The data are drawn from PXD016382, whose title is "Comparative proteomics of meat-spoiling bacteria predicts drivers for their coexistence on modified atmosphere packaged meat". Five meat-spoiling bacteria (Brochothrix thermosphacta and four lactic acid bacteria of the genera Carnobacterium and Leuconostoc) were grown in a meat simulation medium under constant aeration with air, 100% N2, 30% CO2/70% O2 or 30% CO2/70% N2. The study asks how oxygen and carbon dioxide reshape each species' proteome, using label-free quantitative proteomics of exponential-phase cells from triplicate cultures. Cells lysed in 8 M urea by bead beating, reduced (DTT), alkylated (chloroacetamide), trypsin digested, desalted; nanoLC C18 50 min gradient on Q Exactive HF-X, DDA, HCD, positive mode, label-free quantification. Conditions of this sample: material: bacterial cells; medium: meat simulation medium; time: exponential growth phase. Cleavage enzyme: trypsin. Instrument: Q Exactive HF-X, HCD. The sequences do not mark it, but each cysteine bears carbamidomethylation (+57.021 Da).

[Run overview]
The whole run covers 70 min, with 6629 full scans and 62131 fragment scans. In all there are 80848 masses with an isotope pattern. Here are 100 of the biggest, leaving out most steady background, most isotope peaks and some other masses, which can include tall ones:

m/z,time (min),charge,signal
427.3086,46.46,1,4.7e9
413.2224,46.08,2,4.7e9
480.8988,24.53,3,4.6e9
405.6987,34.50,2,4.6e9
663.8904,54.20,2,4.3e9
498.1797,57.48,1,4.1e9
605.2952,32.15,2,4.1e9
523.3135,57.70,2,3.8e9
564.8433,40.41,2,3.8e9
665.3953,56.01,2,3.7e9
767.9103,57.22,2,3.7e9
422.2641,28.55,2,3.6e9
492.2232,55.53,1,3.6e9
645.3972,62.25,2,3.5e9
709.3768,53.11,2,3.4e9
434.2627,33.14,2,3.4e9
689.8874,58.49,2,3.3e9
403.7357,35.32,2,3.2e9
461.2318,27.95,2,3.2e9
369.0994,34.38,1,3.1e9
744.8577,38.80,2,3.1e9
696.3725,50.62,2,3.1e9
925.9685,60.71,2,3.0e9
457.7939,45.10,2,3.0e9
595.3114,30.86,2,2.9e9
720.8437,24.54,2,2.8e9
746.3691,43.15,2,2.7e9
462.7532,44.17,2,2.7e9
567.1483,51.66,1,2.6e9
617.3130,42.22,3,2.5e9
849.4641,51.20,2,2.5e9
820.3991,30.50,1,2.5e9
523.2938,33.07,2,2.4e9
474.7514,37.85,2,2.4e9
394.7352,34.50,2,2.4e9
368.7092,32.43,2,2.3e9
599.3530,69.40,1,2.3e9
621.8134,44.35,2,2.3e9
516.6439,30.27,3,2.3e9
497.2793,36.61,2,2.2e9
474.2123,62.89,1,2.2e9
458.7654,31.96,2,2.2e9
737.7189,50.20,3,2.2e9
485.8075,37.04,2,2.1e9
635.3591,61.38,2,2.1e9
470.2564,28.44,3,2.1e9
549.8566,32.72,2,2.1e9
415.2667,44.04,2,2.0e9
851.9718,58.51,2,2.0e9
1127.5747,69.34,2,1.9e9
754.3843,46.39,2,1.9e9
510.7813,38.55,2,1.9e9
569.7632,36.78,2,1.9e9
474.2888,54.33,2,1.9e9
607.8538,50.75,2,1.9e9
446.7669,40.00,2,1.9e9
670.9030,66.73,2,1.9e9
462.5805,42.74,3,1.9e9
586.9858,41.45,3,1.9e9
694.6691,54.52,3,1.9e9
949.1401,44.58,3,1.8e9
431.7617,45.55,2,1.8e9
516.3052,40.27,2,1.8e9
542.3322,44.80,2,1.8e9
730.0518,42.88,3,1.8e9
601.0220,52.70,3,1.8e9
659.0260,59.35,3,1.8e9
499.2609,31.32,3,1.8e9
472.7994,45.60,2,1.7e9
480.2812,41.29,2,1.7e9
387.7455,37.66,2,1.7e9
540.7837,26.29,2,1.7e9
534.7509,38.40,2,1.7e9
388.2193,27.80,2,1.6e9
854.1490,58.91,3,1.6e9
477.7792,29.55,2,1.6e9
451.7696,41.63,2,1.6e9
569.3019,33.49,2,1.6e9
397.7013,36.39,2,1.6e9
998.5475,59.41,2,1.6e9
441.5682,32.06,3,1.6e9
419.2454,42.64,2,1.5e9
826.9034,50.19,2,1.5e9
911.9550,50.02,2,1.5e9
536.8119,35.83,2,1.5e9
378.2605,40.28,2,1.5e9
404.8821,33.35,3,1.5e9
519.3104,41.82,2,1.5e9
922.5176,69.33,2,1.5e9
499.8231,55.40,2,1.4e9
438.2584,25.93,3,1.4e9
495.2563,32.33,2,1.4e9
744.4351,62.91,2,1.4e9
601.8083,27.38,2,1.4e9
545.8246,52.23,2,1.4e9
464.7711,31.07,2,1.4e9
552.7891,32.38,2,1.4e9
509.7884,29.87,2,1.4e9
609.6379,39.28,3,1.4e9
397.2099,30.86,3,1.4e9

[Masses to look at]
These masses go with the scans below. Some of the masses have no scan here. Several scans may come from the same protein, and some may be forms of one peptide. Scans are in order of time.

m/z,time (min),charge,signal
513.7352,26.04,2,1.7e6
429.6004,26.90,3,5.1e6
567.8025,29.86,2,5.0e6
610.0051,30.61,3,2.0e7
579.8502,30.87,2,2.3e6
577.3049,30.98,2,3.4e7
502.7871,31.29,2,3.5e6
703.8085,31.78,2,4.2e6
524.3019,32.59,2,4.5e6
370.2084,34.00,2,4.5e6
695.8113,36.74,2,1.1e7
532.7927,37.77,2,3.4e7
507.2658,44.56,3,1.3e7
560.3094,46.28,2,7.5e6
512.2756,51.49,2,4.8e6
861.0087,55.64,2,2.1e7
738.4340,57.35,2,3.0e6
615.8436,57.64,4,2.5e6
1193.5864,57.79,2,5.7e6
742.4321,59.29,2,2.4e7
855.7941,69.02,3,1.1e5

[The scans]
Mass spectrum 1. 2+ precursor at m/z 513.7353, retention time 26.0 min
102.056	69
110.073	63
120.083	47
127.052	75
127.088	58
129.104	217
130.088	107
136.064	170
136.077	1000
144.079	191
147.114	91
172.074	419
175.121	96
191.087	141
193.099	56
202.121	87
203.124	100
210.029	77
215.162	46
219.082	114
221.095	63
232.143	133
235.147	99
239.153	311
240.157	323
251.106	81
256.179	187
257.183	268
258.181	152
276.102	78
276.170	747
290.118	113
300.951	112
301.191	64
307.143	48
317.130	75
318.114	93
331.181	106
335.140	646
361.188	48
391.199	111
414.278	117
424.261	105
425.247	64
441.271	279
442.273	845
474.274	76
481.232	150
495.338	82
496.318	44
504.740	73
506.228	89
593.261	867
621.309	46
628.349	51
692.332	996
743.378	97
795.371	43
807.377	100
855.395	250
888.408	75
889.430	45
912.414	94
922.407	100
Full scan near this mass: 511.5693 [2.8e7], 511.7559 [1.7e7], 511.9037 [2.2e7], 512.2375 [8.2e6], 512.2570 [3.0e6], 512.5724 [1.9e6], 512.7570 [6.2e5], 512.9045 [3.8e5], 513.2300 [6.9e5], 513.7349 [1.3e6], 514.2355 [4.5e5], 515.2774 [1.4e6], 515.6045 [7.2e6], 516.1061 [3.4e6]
Assignment: NGYVSDDTR
Match probability: 99%
Could also be: nothing close
From: LacI family DNA-binding transcriptional regulator (RAK27_02725, A0AAW9JSM3)
Explained peaks:
175.12 → y1+
276.17 → y2+
391.20 → y3+
506.23 → y4+
593.26 → y5+
692.33 → y6+
855.40 → y7+
912.41 → y8+
172.07 → b2+
335.14 → b3+
317.13 → b3-H2O+
318.11 → b3-NH3+
144.08 → a2+
307.14 → a3+
193.10 → int(GY-CO)
221.10 → int(GY)
136.08 → immonium Y
Probable co-eluting peptide: M[Oxidation]ADAM[Oxidation]IEGR (2+), giving b2+ 219.08, y2+ 232.14, y3+ 361.19, y4+ 474.27, y5+ 621.31, y7+ 807.38

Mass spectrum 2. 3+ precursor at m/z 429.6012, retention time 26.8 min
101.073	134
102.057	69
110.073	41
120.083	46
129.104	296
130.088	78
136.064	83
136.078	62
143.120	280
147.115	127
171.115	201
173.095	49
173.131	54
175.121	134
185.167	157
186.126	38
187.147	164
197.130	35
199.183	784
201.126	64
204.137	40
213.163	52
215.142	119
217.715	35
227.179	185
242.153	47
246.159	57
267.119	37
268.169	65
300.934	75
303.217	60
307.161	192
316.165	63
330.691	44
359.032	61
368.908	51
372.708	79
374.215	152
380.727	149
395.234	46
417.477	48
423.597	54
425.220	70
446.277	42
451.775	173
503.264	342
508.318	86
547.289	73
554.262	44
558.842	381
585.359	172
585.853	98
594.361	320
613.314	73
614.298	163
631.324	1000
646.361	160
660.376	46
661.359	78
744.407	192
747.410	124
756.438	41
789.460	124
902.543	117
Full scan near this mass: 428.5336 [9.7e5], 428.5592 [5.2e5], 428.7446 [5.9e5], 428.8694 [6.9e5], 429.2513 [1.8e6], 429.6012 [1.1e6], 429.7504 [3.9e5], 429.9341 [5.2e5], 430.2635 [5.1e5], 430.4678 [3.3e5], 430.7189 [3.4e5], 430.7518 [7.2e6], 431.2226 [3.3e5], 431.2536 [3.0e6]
Assignment: VATILKEEQKK
Match probability: 99%
Could also be: nothing close
From: Bifunctional metallophosphatase/5'-nucleotidase (RAK27_07115, A0AAW9K0N5)
Explained peaks:
147.12 → y1+
661.36 → y5+
789.46 → y6+
395.23 → y6++
902.54 → y7+
451.78 → y7++
508.32 → y8++
558.84 → y9++
594.36 → y10++
171.12 → b2+
129.10 → y1-H2O+
130.09 → y1-NH3+
585.36 → y10-H2O++
585.85 → y10-NH3++
143.12 → a2+
423.60 → prec-H2O+++
101.07 → immonium Q
102.06 → immonium E

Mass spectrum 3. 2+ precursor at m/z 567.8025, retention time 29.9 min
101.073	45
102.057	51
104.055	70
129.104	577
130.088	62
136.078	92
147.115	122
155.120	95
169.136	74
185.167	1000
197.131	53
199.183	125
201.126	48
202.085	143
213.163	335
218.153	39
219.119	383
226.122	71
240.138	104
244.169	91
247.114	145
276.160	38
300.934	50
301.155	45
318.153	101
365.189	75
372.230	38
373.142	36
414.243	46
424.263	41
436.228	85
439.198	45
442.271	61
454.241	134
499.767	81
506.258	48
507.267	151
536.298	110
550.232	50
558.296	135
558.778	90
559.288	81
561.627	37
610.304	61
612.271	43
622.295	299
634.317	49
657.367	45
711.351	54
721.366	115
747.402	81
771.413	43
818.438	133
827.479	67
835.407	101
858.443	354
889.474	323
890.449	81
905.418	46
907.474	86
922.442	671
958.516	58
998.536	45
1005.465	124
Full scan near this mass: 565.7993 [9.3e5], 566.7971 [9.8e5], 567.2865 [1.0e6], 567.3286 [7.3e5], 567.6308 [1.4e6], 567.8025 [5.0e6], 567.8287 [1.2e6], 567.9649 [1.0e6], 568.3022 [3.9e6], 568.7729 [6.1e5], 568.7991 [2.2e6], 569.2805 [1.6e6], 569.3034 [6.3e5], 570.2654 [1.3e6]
Assignment: VISNVDAAM[Oxidation]AK
Match probability: 99%
Could also be: nothing close
From: Ethanolamine utilization microcompartment protein EutL (eutL, A0AAW9JWE1)
Explained peaks:
147.12 → y1+
218.15 → y2+
365.19 → y3+
436.23 → y4+
507.27 → y5+
622.30 → y6+
721.37 → y7+
835.41 → y8+
922.44 → y9+
213.16 → b2+
414.24 → b4+
129.10 → y1-H2O+
130.09 → y1-NH3+
201.13 → y2-NH3+
372.23 → y4-CH4SO+
558.30 → y6-CH4SO+
657.37 → y7-CH4SO+
771.41 → y8-CH4SO+
858.44 → y9-CH4SO+
905.42 → y9-NH3+
185.17 → a2+
559.29 → prec-NH3++
202.09 → int(SN)
301.16 → int(SNV)
104.06 → immonium M
Probable co-eluting peptide: M[Oxidation]VAAIQTEEK (2+), giving b2+ 247.11, y2+ 276.16, b3+ 318.15, y5+ 634.32, y6+ 747.40, y7+ 818.44, y8+ 889.47

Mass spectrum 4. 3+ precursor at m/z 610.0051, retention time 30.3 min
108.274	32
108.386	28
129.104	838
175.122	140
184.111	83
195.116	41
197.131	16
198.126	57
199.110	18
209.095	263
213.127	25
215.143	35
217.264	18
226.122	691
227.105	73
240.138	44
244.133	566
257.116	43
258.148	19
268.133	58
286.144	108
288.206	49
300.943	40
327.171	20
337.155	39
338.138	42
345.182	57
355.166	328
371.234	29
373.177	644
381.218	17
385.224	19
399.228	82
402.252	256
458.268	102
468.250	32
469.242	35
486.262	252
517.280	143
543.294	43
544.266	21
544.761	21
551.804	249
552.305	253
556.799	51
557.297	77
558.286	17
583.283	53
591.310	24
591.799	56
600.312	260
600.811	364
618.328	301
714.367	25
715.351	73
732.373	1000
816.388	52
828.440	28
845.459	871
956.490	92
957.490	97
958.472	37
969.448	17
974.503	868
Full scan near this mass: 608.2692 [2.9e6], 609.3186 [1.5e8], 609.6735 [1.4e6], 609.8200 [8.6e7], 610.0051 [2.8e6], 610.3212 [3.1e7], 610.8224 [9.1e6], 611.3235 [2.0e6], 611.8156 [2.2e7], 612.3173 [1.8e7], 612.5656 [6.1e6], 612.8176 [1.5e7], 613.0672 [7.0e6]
Assignment: none found

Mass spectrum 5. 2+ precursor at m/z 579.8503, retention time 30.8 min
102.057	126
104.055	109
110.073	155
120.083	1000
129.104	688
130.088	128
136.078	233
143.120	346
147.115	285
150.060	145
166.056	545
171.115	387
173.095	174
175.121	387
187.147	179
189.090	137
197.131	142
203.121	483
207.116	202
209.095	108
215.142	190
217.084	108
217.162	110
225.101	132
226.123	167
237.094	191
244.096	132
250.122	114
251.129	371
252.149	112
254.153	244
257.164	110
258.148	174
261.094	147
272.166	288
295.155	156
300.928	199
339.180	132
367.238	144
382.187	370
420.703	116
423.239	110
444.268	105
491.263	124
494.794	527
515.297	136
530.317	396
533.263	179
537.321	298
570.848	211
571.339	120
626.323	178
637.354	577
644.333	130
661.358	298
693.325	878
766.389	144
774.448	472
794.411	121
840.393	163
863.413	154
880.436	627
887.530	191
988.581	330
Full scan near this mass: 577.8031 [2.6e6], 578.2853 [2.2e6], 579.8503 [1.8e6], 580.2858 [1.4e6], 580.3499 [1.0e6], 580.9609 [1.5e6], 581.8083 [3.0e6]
Compared with scan 2, the neutral mass is about 128.10 Da lighter. Shared peaks include that scan's b2+ and y1+. Shifted by that mass, divided by the ion's charge: scan 2's y5+ to 533.26 (y4+ here), y6+ to 661.36 (y5+ here), y7+ to 774.45 (y6+ here), y8++ to 444.27 (y7++ here), y9++ to 494.79 (y8++ here).
Assignment: VATILKEEQK
Match probability: 99%
Could also be: nothing close
From: Bifunctional metallophosphatase/5'-nucleotidase (RAK27_07115, A0AAW9K0N5)
Explained peaks:
147.12 → y1+
533.26 → y4+
661.36 → y5+
774.45 → y6+
887.53 → y7+
444.27 → y7++
988.58 → y8+
494.79 → y8++
530.32 → y9++
171.12 → b2+
272.17 → b3+
129.10 → y1-H2O+
130.09 → y1-NH3+
257.16 → y2-H2O+
258.15 → y2-NH3+
644.33 → y5-NH3+
254.15 → b3-H2O+
367.24 → b4-H2O+
143.12 → a2+
570.85 → prec-H2O++
571.34 → prec-NH3++
102.06 → immonium E

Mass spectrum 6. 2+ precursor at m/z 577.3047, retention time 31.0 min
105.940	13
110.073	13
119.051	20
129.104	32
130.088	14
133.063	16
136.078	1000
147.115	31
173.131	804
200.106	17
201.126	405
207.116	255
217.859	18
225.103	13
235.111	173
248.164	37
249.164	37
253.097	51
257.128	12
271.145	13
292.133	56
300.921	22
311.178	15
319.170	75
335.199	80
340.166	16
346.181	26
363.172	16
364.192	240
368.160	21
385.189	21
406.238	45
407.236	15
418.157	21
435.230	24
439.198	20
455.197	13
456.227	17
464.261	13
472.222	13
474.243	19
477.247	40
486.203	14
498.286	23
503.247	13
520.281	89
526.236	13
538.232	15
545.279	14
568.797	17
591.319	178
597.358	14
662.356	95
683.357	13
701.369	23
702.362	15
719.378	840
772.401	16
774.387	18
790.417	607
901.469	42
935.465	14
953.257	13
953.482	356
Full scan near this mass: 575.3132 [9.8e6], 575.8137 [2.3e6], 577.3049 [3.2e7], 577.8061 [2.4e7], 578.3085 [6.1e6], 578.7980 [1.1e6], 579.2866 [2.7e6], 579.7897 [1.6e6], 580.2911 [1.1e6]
Assignment: SLYAGAANASTK
Match probability: 99%
Could also be: nothing close
From: Ethanolamine utilization microcompartment protein EutL (eutL, A0AAW9JWE1)
Explained peaks:
147.12 → y1+
248.16 → y2+
335.20 → y3+
406.24 → y4+
520.28 → y5+
591.32 → y6+
662.36 → y7+
719.38 → y8+
790.42 → y9+
953.48 → y10+
477.25 → y10++
201.13 → b2+
364.19 → b3+
435.23 → b4+
129.10 → y1-H2O+
130.09 → y1-NH3+
701.37 → y8-H2O+
772.40 → y9-H2O+
935.47 → y10-H2O+
346.18 → b3-H2O+
474.24 → b5-H2O+
545.28 → b6-H2O+
173.13 → a2+
407.24 → a4+
568.80 → prec-NH3++
200.11 → int(AGA)
207.12 → int(YA-CO)
235.11 → int(YA)
257.13 → int(AAN)
271.15 → int(AGAA)
292.13 → int(YAG)
363.17 → int(YAGA)
136.08 → immonium Y

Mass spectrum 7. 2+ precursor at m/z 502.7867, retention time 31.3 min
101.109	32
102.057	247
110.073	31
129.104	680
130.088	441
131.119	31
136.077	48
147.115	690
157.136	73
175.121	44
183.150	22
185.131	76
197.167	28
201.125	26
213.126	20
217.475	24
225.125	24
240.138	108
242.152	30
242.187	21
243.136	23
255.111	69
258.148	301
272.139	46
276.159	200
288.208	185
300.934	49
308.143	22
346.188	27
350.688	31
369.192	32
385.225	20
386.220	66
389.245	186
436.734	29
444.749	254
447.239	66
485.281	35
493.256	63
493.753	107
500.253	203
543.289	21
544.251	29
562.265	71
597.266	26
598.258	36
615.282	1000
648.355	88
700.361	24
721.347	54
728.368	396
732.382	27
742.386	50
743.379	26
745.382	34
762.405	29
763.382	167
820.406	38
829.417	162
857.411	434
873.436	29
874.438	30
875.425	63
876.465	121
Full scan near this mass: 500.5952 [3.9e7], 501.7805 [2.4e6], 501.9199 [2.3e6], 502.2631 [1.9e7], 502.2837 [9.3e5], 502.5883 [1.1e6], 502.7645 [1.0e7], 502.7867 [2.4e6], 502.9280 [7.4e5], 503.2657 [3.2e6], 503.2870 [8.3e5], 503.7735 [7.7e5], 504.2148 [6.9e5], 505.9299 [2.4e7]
Assignment: none found

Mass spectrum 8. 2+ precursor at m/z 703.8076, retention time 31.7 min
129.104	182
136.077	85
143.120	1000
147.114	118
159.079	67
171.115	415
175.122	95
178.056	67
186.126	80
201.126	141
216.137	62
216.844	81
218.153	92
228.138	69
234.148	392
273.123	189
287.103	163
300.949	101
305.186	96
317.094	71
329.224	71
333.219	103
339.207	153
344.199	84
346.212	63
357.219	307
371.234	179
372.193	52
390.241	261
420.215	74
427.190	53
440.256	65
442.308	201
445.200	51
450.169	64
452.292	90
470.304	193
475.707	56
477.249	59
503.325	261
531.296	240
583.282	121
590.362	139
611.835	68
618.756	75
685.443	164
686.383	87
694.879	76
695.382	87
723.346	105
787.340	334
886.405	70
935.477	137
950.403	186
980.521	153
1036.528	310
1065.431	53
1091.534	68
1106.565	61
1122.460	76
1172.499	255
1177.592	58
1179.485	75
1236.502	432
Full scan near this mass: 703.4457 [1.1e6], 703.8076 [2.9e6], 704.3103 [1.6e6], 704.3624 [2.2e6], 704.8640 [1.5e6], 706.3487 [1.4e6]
Assignment: AVGGGDYGM[Oxidation]YDASK
Match probability: 99%
Could also be: nothing close
From: Bifunctional metallophosphatase/5'-nucleotidase (RAK27_07115, A0AAW9K0N5)
Explained peaks:
147.11 → y1+
234.15 → y2+
305.19 → y3+
420.22 → y4+
583.28 → y5+
787.34 → y7+
950.40 → y8+
475.71 → y8++
1065.43 → y9+
1122.46 → y10+
1179.49 → y11+
1236.50 → y12+
618.76 → y12++
171.12 → b2+
228.14 → b3+
129.10 → y1-H2O+
216.14 → y2-H2O+
723.35 → y7-CH4SO+
886.41 → y8-CH4SO+
1172.50 → y12-CH4SO+
143.12 → a2+
287.10 → int(GGGD)
136.08 → immonium Y

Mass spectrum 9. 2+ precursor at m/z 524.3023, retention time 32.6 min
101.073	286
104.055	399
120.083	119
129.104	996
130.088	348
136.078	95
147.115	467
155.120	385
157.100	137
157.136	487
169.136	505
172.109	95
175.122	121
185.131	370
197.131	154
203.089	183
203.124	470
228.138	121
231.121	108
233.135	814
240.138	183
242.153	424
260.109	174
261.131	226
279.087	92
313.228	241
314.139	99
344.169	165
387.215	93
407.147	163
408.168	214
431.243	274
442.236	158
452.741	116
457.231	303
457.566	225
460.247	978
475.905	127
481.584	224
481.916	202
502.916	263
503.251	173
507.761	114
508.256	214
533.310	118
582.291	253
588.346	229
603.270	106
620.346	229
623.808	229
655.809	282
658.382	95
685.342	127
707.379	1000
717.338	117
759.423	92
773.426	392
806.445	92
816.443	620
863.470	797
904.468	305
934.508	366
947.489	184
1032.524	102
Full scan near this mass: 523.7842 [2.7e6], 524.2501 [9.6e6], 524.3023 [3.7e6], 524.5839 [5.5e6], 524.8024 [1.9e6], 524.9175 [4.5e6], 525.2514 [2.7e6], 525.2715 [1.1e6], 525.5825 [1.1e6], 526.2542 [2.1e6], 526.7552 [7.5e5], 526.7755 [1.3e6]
Assignment: IAGVSSATVSR
Match probability: 99%
Could also be: nothing close
From: LacI family DNA-binding transcriptional regulator (RAK27_02725, A0AAW9JSM3)
Explained peaks:
175.12 → y1+
533.31 → y5+
620.35 → y6+
707.38 → y7+
806.45 → y8+
863.47 → y9+
934.51 → y10+
185.13 → b2+
242.15 → b3+
157.14 → a2+
228.14 → int(AGV)
Probable co-eluting peptide: M[Oxidation]LM[Oxidation]MQMGQKPSEK (3+), giving y1+ 147.12, b2+ 261.13, b3+ 408.17, y4+ 460.25, y5+ 588.35, y7+ 773.43, y8+ 904.47, y9+ 1032.52

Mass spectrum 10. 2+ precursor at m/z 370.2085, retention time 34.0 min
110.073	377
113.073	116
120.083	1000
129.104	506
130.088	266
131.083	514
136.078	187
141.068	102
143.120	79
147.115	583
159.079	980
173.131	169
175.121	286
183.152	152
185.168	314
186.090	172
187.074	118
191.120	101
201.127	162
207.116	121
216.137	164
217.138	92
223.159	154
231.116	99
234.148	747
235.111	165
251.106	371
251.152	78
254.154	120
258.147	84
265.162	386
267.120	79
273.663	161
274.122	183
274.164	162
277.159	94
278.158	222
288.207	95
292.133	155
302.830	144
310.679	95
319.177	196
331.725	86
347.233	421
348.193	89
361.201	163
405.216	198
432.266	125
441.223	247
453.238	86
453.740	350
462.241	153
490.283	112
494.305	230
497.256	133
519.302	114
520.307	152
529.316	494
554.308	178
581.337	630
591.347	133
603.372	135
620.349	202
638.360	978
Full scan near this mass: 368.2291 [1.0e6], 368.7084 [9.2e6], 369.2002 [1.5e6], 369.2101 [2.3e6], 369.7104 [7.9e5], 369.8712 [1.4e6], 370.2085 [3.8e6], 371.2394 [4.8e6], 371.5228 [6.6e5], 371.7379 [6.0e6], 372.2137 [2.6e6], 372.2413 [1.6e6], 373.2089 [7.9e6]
Assignment: TGSFLSK
Match probability: 99%
Could also be: nothing close
From: Ethanolamine utilization microcompartment protein EutL (eutL, A0AAW9JWE1)
Explained peaks:
147.12 → y1+
234.15 → y2+
347.23 → y3+
494.31 → y4+
581.34 → y5+
638.36 → y6+
159.08 → b2+
129.10 → y1-H2O+
130.09 → y1-NH3+
216.14 → y2-H2O+
620.35 → y6-H2O+
310.68 → y6-H2O++
141.07 → b2-H2O+
131.08 → a2+
361.20 → prec-H2O++
173.13 → int(LS-CO)
201.13 → int(LS)
207.12 → int(SF-CO)
235.11 → int(SF)
274.12 → int(GSF-H2O)
292.13 → int(GSF)
405.22 → int(GSFL)
120.08 → immonium F

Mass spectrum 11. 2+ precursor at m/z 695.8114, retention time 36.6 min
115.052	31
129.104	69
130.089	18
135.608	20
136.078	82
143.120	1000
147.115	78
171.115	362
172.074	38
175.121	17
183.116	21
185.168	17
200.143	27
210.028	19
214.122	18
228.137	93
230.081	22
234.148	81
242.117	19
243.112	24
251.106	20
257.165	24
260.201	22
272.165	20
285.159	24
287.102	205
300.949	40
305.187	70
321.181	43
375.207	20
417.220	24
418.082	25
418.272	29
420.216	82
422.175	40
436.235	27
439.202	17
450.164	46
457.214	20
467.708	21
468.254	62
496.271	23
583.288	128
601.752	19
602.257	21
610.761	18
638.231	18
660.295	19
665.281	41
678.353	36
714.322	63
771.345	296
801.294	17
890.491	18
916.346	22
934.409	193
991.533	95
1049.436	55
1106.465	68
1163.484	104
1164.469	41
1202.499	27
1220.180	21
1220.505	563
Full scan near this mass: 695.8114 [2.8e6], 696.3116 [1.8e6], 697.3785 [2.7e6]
Relative to scan 8, the neutral mass is about 15.99 Da lighter. Shared peaks include that scan's b2+, b3+, y1+, y2+, y3+ and y4+. Shifted by that mass, divided by the ion's charge: scan 8's y7+ to 771.35, y8+ to 934.41, y8++ to 467.71, y9+ to 1049.44, y10+ to 1106.47.
Assignment: AVGGGDYGMYDASK
Match probability: 99%
Could also be: nothing close
From: Bifunctional metallophosphatase/5'-nucleotidase (RAK27_07115, A0AAW9K0N5)
Explained peaks:
147.12 → y1+
234.15 → y2+
305.19 → y3+
420.22 → y4+
714.32 → y6+
771.35 → y7+
934.41 → y8+
467.71 → y8++
1049.44 → y9+
1106.47 → y10+
1163.48 → y11+
1220.51 → y12+
610.76 → y12++
660.30 → y13++
171.12 → b2+
228.14 → b3+
285.16 → b4+
457.21 → b6+
129.10 → y1-H2O+
130.09 → y1-NH3+
1202.50 → y12-H2O+
601.75 → y12-H2O++
439.20 → b6-H2O+
143.12 → a2+
200.14 → a3+
257.17 → a4+
115.05 → int(GG)
172.07 → int(GGG)
214.12 → int(VGG)
230.08 → int(GGD)
287.10 → int(GGGD)
136.08 → immonium Y
602.26 → y12-H2O++ 13C

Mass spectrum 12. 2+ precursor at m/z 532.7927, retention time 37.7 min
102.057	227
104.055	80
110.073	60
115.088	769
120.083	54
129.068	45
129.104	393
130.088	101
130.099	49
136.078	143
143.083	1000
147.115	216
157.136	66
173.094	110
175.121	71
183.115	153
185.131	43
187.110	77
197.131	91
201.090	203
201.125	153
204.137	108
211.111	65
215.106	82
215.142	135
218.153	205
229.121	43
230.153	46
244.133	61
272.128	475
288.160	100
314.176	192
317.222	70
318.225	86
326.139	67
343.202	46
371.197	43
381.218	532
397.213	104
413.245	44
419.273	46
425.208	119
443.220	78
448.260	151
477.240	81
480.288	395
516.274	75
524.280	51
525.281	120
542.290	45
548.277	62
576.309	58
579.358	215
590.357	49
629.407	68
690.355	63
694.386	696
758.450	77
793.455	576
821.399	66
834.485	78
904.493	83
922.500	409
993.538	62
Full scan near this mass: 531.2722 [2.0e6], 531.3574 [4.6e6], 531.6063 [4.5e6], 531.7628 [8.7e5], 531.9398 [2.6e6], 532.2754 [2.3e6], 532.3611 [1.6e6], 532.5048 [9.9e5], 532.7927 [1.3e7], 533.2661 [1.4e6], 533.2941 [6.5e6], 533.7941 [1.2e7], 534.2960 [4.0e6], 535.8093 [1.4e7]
Assignment: AAEVDVVYAK
Match probability: 99%
Could also be: nothing close
From: Ethanolamine utilization microcompartment protein EutL (eutL, A0AAW9JWE1)
Explained peaks:
147.12 → y1+
218.15 → y2+
381.22 → y3+
480.29 → y4+
579.36 → y5+
694.39 → y6+
793.46 → y7+
922.50 → y8+
993.54 → y9+
143.08 → b2+
272.13 → b3+
371.20 → b4+
129.10 → y1-H2O+
130.09 → y1-NH3+
201.13 → y2-NH3+
904.49 → y8-H2O+
115.09 → a2+
244.13 → a3+
343.20 → a4+
524.28 → prec-NH3++
173.09 → int(AE-CO)
187.11 → int(VD-CO)
201.09 → int(AE)
211.11 → int(EV-H2O)
215.11 → int(VD)
229.12 → int(EV)
314.18 → int(VDV)
413.25 → int(VDVV)
443.22 → int(EVDV)
477.24 → int(DVVY)
102.06 → immonium E
136.08 → immonium Y

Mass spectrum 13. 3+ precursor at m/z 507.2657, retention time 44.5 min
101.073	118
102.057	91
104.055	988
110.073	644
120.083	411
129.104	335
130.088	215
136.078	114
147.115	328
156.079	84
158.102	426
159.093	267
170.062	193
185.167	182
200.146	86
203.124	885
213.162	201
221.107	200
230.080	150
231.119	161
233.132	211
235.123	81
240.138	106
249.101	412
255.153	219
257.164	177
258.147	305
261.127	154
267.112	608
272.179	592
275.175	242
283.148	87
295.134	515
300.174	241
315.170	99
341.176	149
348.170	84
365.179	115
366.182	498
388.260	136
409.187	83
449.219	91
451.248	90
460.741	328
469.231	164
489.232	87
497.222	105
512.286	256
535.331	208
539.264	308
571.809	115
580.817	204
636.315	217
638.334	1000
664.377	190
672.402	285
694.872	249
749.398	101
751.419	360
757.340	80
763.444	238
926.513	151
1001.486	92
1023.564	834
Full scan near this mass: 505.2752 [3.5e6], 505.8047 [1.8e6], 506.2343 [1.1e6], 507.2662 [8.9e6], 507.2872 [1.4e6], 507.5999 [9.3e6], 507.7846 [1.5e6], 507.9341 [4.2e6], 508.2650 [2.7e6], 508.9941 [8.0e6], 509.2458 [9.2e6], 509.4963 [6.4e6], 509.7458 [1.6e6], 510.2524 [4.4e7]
Assignment: MVEHPYVEFIQK
Match probability: 99%
Could also be: nothing close
From: Bifunctional metallophosphatase/5'-nucleotidase (RAK27_07115, A0AAW9K0N5)
Explained peaks:
147.12 → y1+
275.18 → y2+
388.26 → y3+
535.33 → y4+
664.38 → y5+
763.44 → y6+
926.51 → y7+
1023.56 → y8+
512.29 → y8++
580.82 → y9++
694.87 → y11++
231.12 → b2+
497.22 → b4+
757.34 → b6+
129.10 → y1-H2O+
130.09 → y1-NH3+
257.16 → y2-H2O+
258.15 → y2-NH3+
571.81 → y9-H2O++
203.12 → a2+
469.23 → a4+
233.13 → int(PY-CO)
235.12 → int(HP)
249.10 → int(EH-H2O)
261.13 → int(PY)
267.11 → int(EH)
348.17 → int(VEH-H2O)
366.18 → int(VEH)
636.32 → int(PYVEF)
749.40 → int(PYVEFI)
101.07 → immonium Q
102.06 → immonium E
104.06 → immonium M
110.07 → immonium H
120.08 → immonium F
136.08 → immonium Y

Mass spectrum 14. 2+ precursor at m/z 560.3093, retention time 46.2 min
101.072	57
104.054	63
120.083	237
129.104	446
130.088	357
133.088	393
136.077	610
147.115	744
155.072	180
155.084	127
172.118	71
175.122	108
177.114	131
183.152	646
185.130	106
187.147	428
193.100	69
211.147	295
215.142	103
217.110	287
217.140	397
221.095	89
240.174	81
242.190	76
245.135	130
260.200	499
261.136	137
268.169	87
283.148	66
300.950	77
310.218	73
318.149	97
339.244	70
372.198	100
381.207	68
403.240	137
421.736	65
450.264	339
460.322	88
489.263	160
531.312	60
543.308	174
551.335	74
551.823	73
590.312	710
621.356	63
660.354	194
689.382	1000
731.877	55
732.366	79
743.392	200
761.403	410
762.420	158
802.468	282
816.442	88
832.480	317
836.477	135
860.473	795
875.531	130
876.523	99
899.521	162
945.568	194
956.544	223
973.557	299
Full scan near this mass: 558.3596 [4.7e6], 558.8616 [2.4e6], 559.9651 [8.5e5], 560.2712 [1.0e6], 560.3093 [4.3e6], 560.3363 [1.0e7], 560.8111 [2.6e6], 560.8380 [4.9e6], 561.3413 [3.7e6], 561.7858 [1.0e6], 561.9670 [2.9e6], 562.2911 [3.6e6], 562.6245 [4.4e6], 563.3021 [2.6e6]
Assignment: YGPIVTWQR
Match probability: 99%
Could also be: nothing close
From: LacI family DNA-binding transcriptional regulator (RAK27_02725, A0AAW9JSM3)
Explained peaks:
175.12 → y1+
489.26 → y3+
590.31 → y4+
689.38 → y5+
802.47 → y6+
899.52 → y7+
450.26 → y7++
956.54 → y8+
221.10 → b2+
318.15 → b3+
193.10 → a2+
268.17 → int(GPI)
310.22 → int(PIV)
101.07 → immonium Q
136.08 → immonium Y

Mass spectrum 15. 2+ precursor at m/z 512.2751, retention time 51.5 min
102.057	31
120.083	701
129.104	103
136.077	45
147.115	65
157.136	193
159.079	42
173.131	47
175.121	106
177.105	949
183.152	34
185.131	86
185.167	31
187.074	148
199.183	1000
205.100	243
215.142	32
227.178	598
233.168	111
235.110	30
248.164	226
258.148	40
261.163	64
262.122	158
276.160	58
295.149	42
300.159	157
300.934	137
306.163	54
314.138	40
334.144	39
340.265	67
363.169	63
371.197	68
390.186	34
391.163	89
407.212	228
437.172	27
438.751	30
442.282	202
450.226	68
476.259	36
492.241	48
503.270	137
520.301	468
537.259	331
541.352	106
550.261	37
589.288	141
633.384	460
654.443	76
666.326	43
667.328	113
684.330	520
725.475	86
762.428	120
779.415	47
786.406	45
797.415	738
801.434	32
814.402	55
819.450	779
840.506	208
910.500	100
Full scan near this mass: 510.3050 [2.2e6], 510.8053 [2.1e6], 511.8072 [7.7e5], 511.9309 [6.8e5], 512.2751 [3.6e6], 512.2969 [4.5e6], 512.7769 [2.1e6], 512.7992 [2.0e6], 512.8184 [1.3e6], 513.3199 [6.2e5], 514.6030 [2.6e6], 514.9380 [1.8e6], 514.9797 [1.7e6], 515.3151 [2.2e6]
Assignment: GFGEIITMR
Match probability: 99%
Could also be: nothing close
From: Bifunctional metallophosphatase/5'-nucleotidase (RAK27_07115, A0AAW9K0N5)
Explained peaks:
175.12 → y1+
306.16 → y2+
407.21 → y3+
520.30 → y4+
633.38 → y5+
762.43 → y6+
819.45 → y7+
205.10 → b2+
262.12 → b3+
391.16 → b4+
390.19 → y3-NH3+
801.43 → y7-H2O+
177.11 → a2+
363.17 → a4+
503.27 → prec-H2O++
159.08 → int(GE-CO)
187.07 → int(GE)
215.14 → int(IT)
300.16 → int(GEI)
334.14 → int(FGE)
102.06 → immonium E
120.08 → immonium F
Probable co-eluting peptide: LLLFSSDTK (2+), giving y1+ 147.12, b2+ 227.18, y2+ 248.16, b3+ 340.27, y4+ 450.23, y5+ 537.26, y6+ 684.33, y7+ 797.42, y8+ 910.50

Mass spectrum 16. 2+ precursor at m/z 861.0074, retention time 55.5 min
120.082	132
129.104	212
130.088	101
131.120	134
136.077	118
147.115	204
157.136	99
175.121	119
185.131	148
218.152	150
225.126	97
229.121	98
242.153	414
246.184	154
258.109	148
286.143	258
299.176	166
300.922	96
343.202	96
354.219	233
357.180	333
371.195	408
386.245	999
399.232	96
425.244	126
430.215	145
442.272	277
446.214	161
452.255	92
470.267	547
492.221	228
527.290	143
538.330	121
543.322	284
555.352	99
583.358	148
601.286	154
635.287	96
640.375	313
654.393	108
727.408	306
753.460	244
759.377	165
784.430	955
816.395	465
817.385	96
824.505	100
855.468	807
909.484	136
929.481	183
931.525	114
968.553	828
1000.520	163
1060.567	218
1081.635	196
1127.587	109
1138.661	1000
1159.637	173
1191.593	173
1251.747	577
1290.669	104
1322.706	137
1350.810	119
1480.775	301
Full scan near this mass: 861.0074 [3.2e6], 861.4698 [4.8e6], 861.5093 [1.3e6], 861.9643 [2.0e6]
Assignment: LAGEVIGIIAGPSPAEVK
Match probability: 99%
Could also be: nothing close
From: Ethanolamine utilization microcompartment protein EutL (eutL, A0AAW9JWE1)
Explained peaks:
147.12 → y1+
246.18 → y2+
543.32 → y5+
727.41 → y7+
784.43 → y8+
855.47 → y9+
968.55 → y10+
1081.64 → y11+
1138.66 → y12+
1251.75 → y13+
1350.81 → y14+
185.13 → b2+
242.15 → b3+
371.20 → b4+
470.27 → b5+
583.36 → b6+
640.38 → b7+
753.46 → b8+
129.10 → y1-H2O+
130.09 → y1-NH3+
452.26 → b5-H2O+
157.14 → a2+
343.20 → a4+
442.27 → a5+
229.12 → int(EV)
258.11 → int(AGE)
286.14 → int(GEV)
357.18 → int(AGEV)
399.23 → int(GEVI)
Probable co-eluting peptide: IQGTYVENEIDTIVK (2+), giving b3+ 299.18, y8+ 931.53, y9+ 1060.57, y10+ 1159.64, y11+ 1322.71, y13+ 1480.78

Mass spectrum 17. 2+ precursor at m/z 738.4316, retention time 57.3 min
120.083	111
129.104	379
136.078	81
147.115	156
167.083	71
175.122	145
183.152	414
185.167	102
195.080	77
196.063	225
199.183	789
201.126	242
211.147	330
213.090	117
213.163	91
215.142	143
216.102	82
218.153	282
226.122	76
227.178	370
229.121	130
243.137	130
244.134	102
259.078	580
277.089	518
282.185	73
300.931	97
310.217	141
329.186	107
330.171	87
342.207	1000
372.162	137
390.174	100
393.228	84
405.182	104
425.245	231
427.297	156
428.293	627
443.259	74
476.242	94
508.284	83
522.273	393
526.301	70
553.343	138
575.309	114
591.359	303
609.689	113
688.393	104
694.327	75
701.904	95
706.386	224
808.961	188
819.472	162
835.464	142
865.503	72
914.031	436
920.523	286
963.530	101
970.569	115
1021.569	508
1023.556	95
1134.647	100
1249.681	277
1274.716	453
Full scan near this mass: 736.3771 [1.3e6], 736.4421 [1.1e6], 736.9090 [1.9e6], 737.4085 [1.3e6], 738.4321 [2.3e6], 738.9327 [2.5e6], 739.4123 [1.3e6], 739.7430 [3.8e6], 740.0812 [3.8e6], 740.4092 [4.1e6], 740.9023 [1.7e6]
Assignment: LLDITTIDYPIAK
Match probability: 99%
Could also be: nothing close
From: LacI family DNA-binding transcriptional regulator (RAK27_02725, A0AAW9JSM3)
Explained peaks:
147.12 → y1+
218.15 → y2+
428.29 → y4+
591.36 → y5+
706.39 → y6+
819.47 → y7+
920.52 → y8+
1021.57 → y9+
1134.65 → y10+
1249.68 → y11+
227.18 → b2+
342.21 → b3+
129.10 → y1-H2O+
201.13 → y2-NH3+
199.18 → a2+
183.15 → int(PI-CO)
211.15 → int(PI)
215.14 → int(IT)
229.12 → int(LD)
282.19 → int(PIA)
330.17 → int(DIT)
443.26 → int(LDIT)
136.08 → immonium Y

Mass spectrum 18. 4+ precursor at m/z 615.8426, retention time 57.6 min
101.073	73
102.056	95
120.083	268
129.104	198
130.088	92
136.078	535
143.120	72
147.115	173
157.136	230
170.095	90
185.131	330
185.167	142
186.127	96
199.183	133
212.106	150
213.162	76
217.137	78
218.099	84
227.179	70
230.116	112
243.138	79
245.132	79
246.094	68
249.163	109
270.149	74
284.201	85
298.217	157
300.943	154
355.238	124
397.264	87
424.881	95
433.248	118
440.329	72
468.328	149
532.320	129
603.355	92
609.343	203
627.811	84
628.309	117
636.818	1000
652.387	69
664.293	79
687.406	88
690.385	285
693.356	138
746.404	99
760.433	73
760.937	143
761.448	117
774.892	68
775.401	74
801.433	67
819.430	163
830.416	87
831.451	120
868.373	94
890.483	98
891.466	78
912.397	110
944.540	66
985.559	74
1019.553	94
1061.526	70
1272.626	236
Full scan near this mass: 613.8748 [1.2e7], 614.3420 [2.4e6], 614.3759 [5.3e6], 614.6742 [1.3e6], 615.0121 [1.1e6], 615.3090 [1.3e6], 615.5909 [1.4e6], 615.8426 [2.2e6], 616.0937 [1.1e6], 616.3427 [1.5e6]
Assignment: IAILGLTTQYIPNWEHPDHIK via the M+1 peak
Match probability: 90%
Could also be: nothing close
From: Bifunctional metallophosphatase/5'-nucleotidase (RAK27_07115, A0AAW9K0N5)
Explained peaks:
147.12 → y1+
397.26 → y3+
609.34 → y5+
746.40 → y6+
1061.53 → y8+
1272.63 → y10+
636.82 → y10++
424.88 → y10+++
693.36 → y11++
774.89 → y12++
185.13 → b2+
298.22 → b3+
468.33 → b5+
129.10 → y1-H2O+
130.09 → y1-NH3+
627.81 → y10-H2O++
628.31 → y10-NH3++
830.42 → y13-NH3++
157.14 → a2+
440.33 → a5+
199.18 → int(IL-CO)
212.11 → int(PN)
227.18 → int(IL)
230.12 → int(TQ)
284.20 → int(ILG)
355.24 → int(AILG)
664.29 → int(PNWEH)
101.07 → immonium Q
102.06 → immonium E
136.08 → immonium Y

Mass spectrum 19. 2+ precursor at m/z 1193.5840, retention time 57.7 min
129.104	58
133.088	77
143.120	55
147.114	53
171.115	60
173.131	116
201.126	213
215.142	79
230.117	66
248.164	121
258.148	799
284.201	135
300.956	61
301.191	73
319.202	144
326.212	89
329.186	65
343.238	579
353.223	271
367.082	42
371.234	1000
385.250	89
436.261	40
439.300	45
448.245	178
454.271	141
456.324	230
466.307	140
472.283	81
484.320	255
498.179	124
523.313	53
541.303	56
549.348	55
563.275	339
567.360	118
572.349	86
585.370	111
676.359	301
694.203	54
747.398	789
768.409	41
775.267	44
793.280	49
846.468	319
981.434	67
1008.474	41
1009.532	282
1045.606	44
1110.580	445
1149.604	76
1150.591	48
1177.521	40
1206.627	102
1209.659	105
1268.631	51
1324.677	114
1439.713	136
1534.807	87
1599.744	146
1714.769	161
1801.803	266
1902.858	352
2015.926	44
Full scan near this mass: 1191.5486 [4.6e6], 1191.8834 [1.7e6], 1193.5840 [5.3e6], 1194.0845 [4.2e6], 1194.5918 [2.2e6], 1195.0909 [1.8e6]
Assignment: SLGLITSDCDDVTYVALDEATK
Match probability: 99%
Could also be: nothing close
From: Ethanolamine utilization microcompartment protein EutL (eutL, A0AAW9JWE1)
Explained peaks:
147.11 → y1+
248.16 → y2+
319.20 → y3+
448.25 → y4+
563.28 → y5+
676.36 → y6+
747.40 → y7+
846.47 → y8+
1009.53 → y9+
1110.58 → y10+
1209.66 → y11+
1324.68 → y12+
1439.71 → y13+
1599.74 → y14+
1714.77 → y15+
1801.80 → y16+
1902.86 → y17+
2015.93 → y18+
1008.47 → y18++
201.13 → b2+
258.15 → b3+
371.23 → b4+
484.32 → b5+
585.37 → b6+
1177.52 → b11+
129.10 → y1-H2O+
301.19 → y3-H2O+
353.22 → b4-H2O+
466.31 → b5-H2O+
567.36 → b6-H2O+
173.13 → a2+
343.24 → a4+
456.32 → a5+
143.12 → int(LG-CO)
171.12 → int(LG)
215.14 → int(IT)
284.20 → int(LGL)
385.25 → int(GLIT)

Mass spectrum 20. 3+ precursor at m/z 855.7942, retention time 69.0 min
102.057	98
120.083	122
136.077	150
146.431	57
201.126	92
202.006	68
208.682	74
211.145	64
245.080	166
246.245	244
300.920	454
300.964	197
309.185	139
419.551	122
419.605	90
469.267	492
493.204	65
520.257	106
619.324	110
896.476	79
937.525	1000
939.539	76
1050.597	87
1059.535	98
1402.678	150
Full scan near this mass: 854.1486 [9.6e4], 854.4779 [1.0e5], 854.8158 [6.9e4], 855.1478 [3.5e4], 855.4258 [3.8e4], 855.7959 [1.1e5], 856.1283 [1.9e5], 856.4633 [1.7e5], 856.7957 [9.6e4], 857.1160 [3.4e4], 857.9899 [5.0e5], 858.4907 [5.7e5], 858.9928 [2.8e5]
Assignment: unassigned

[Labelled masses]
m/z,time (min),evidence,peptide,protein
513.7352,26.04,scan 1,NGYVSDDTR,LacI family DNA-binding transcriptional regulator (A0AAW9JSM3)
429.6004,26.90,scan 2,VATILKEEQKK,Bifunctional metallophosphatase/5'-nucleotidase (A0AAW9K0N5)
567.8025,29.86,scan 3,VISNVDAAM[Oxidation]AK,eutL
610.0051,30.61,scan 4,unassigned,-
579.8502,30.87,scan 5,VATILKEEQK,Bifunctional metallophosphatase/5'-nucleotidase (A0AAW9K0N5)
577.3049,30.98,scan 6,SLYAGAANASTK,eutL
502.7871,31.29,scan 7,unassigned,-
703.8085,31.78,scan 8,AVGGGDYGM[Oxidation]YDASK,Bifunctional metallophosphatase/5'-nucleotidase (A0AAW9K0N5)
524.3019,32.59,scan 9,IAGVSSATVSR,LacI family DNA-binding transcriptional regulator (A0AAW9JSM3)
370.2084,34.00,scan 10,TGSFLSK,eutL
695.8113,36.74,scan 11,AVGGGDYGMYDASK,Bifunctional metallophosphatase/5'-nucleotidase (A0AAW9K0N5)
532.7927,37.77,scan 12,AAEVDVVYAK,eutL
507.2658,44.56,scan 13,MVEHPYVEFIQK,Bifunctional metallophosphatase/5'-nucleotidase (A0AAW9K0N5)
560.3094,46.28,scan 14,YGPIVTWQR,LacI family DNA-binding transcriptional regulator (A0AAW9JSM3)
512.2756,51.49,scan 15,GFGEIITMR,Bifunctional metallophosphatase/5'-nucleotidase (A0AAW9K0N5)
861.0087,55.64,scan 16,LAGEVIGIIAGPSPAEVK,eutL
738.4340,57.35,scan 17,LLDITTIDYPIAK,LacI family DNA-binding transcriptional regulator (A0AAW9JSM3)
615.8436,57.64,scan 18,IAILGLTTQYIPNWEHPDHIK via the M+1 peak,Bifunctional metallophosphatase/5'-nucleotidase (A0AAW9K0N5)
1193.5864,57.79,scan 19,SLGLITSDCDDVTYVALDEATK,eutL
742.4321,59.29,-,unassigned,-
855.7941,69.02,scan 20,unassigned,-

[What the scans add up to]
- Scans 1, 9, 14 and 17: 4 peptides of LacI family DNA-binding transcriptional regulator (RAK27_02725, A0AAW9JSM3). These scans cover residues 10-20, 25-33, 136-144 and 277-289 of its 323 residues.
- Scans 2, 5, 8, 11, 13, 15 and 18: 6 peptides of Bifunctional metallophosphatase/5'-nucleotidase (RAK27_07115, A0AAW9K0N5). These scans cover residues 34-44, 144-164, 328-339, 361-369 and 471-484 of its 520 residues.
- Scans 3, 6, 10, 12, 16 and 19: 6 peptides of Ethanolamine utilization microcompartment protein EutL (eutL, A0AAW9JWE1). These scans cover residues 15-25, 35-96 and 131-137 of its 217 residues.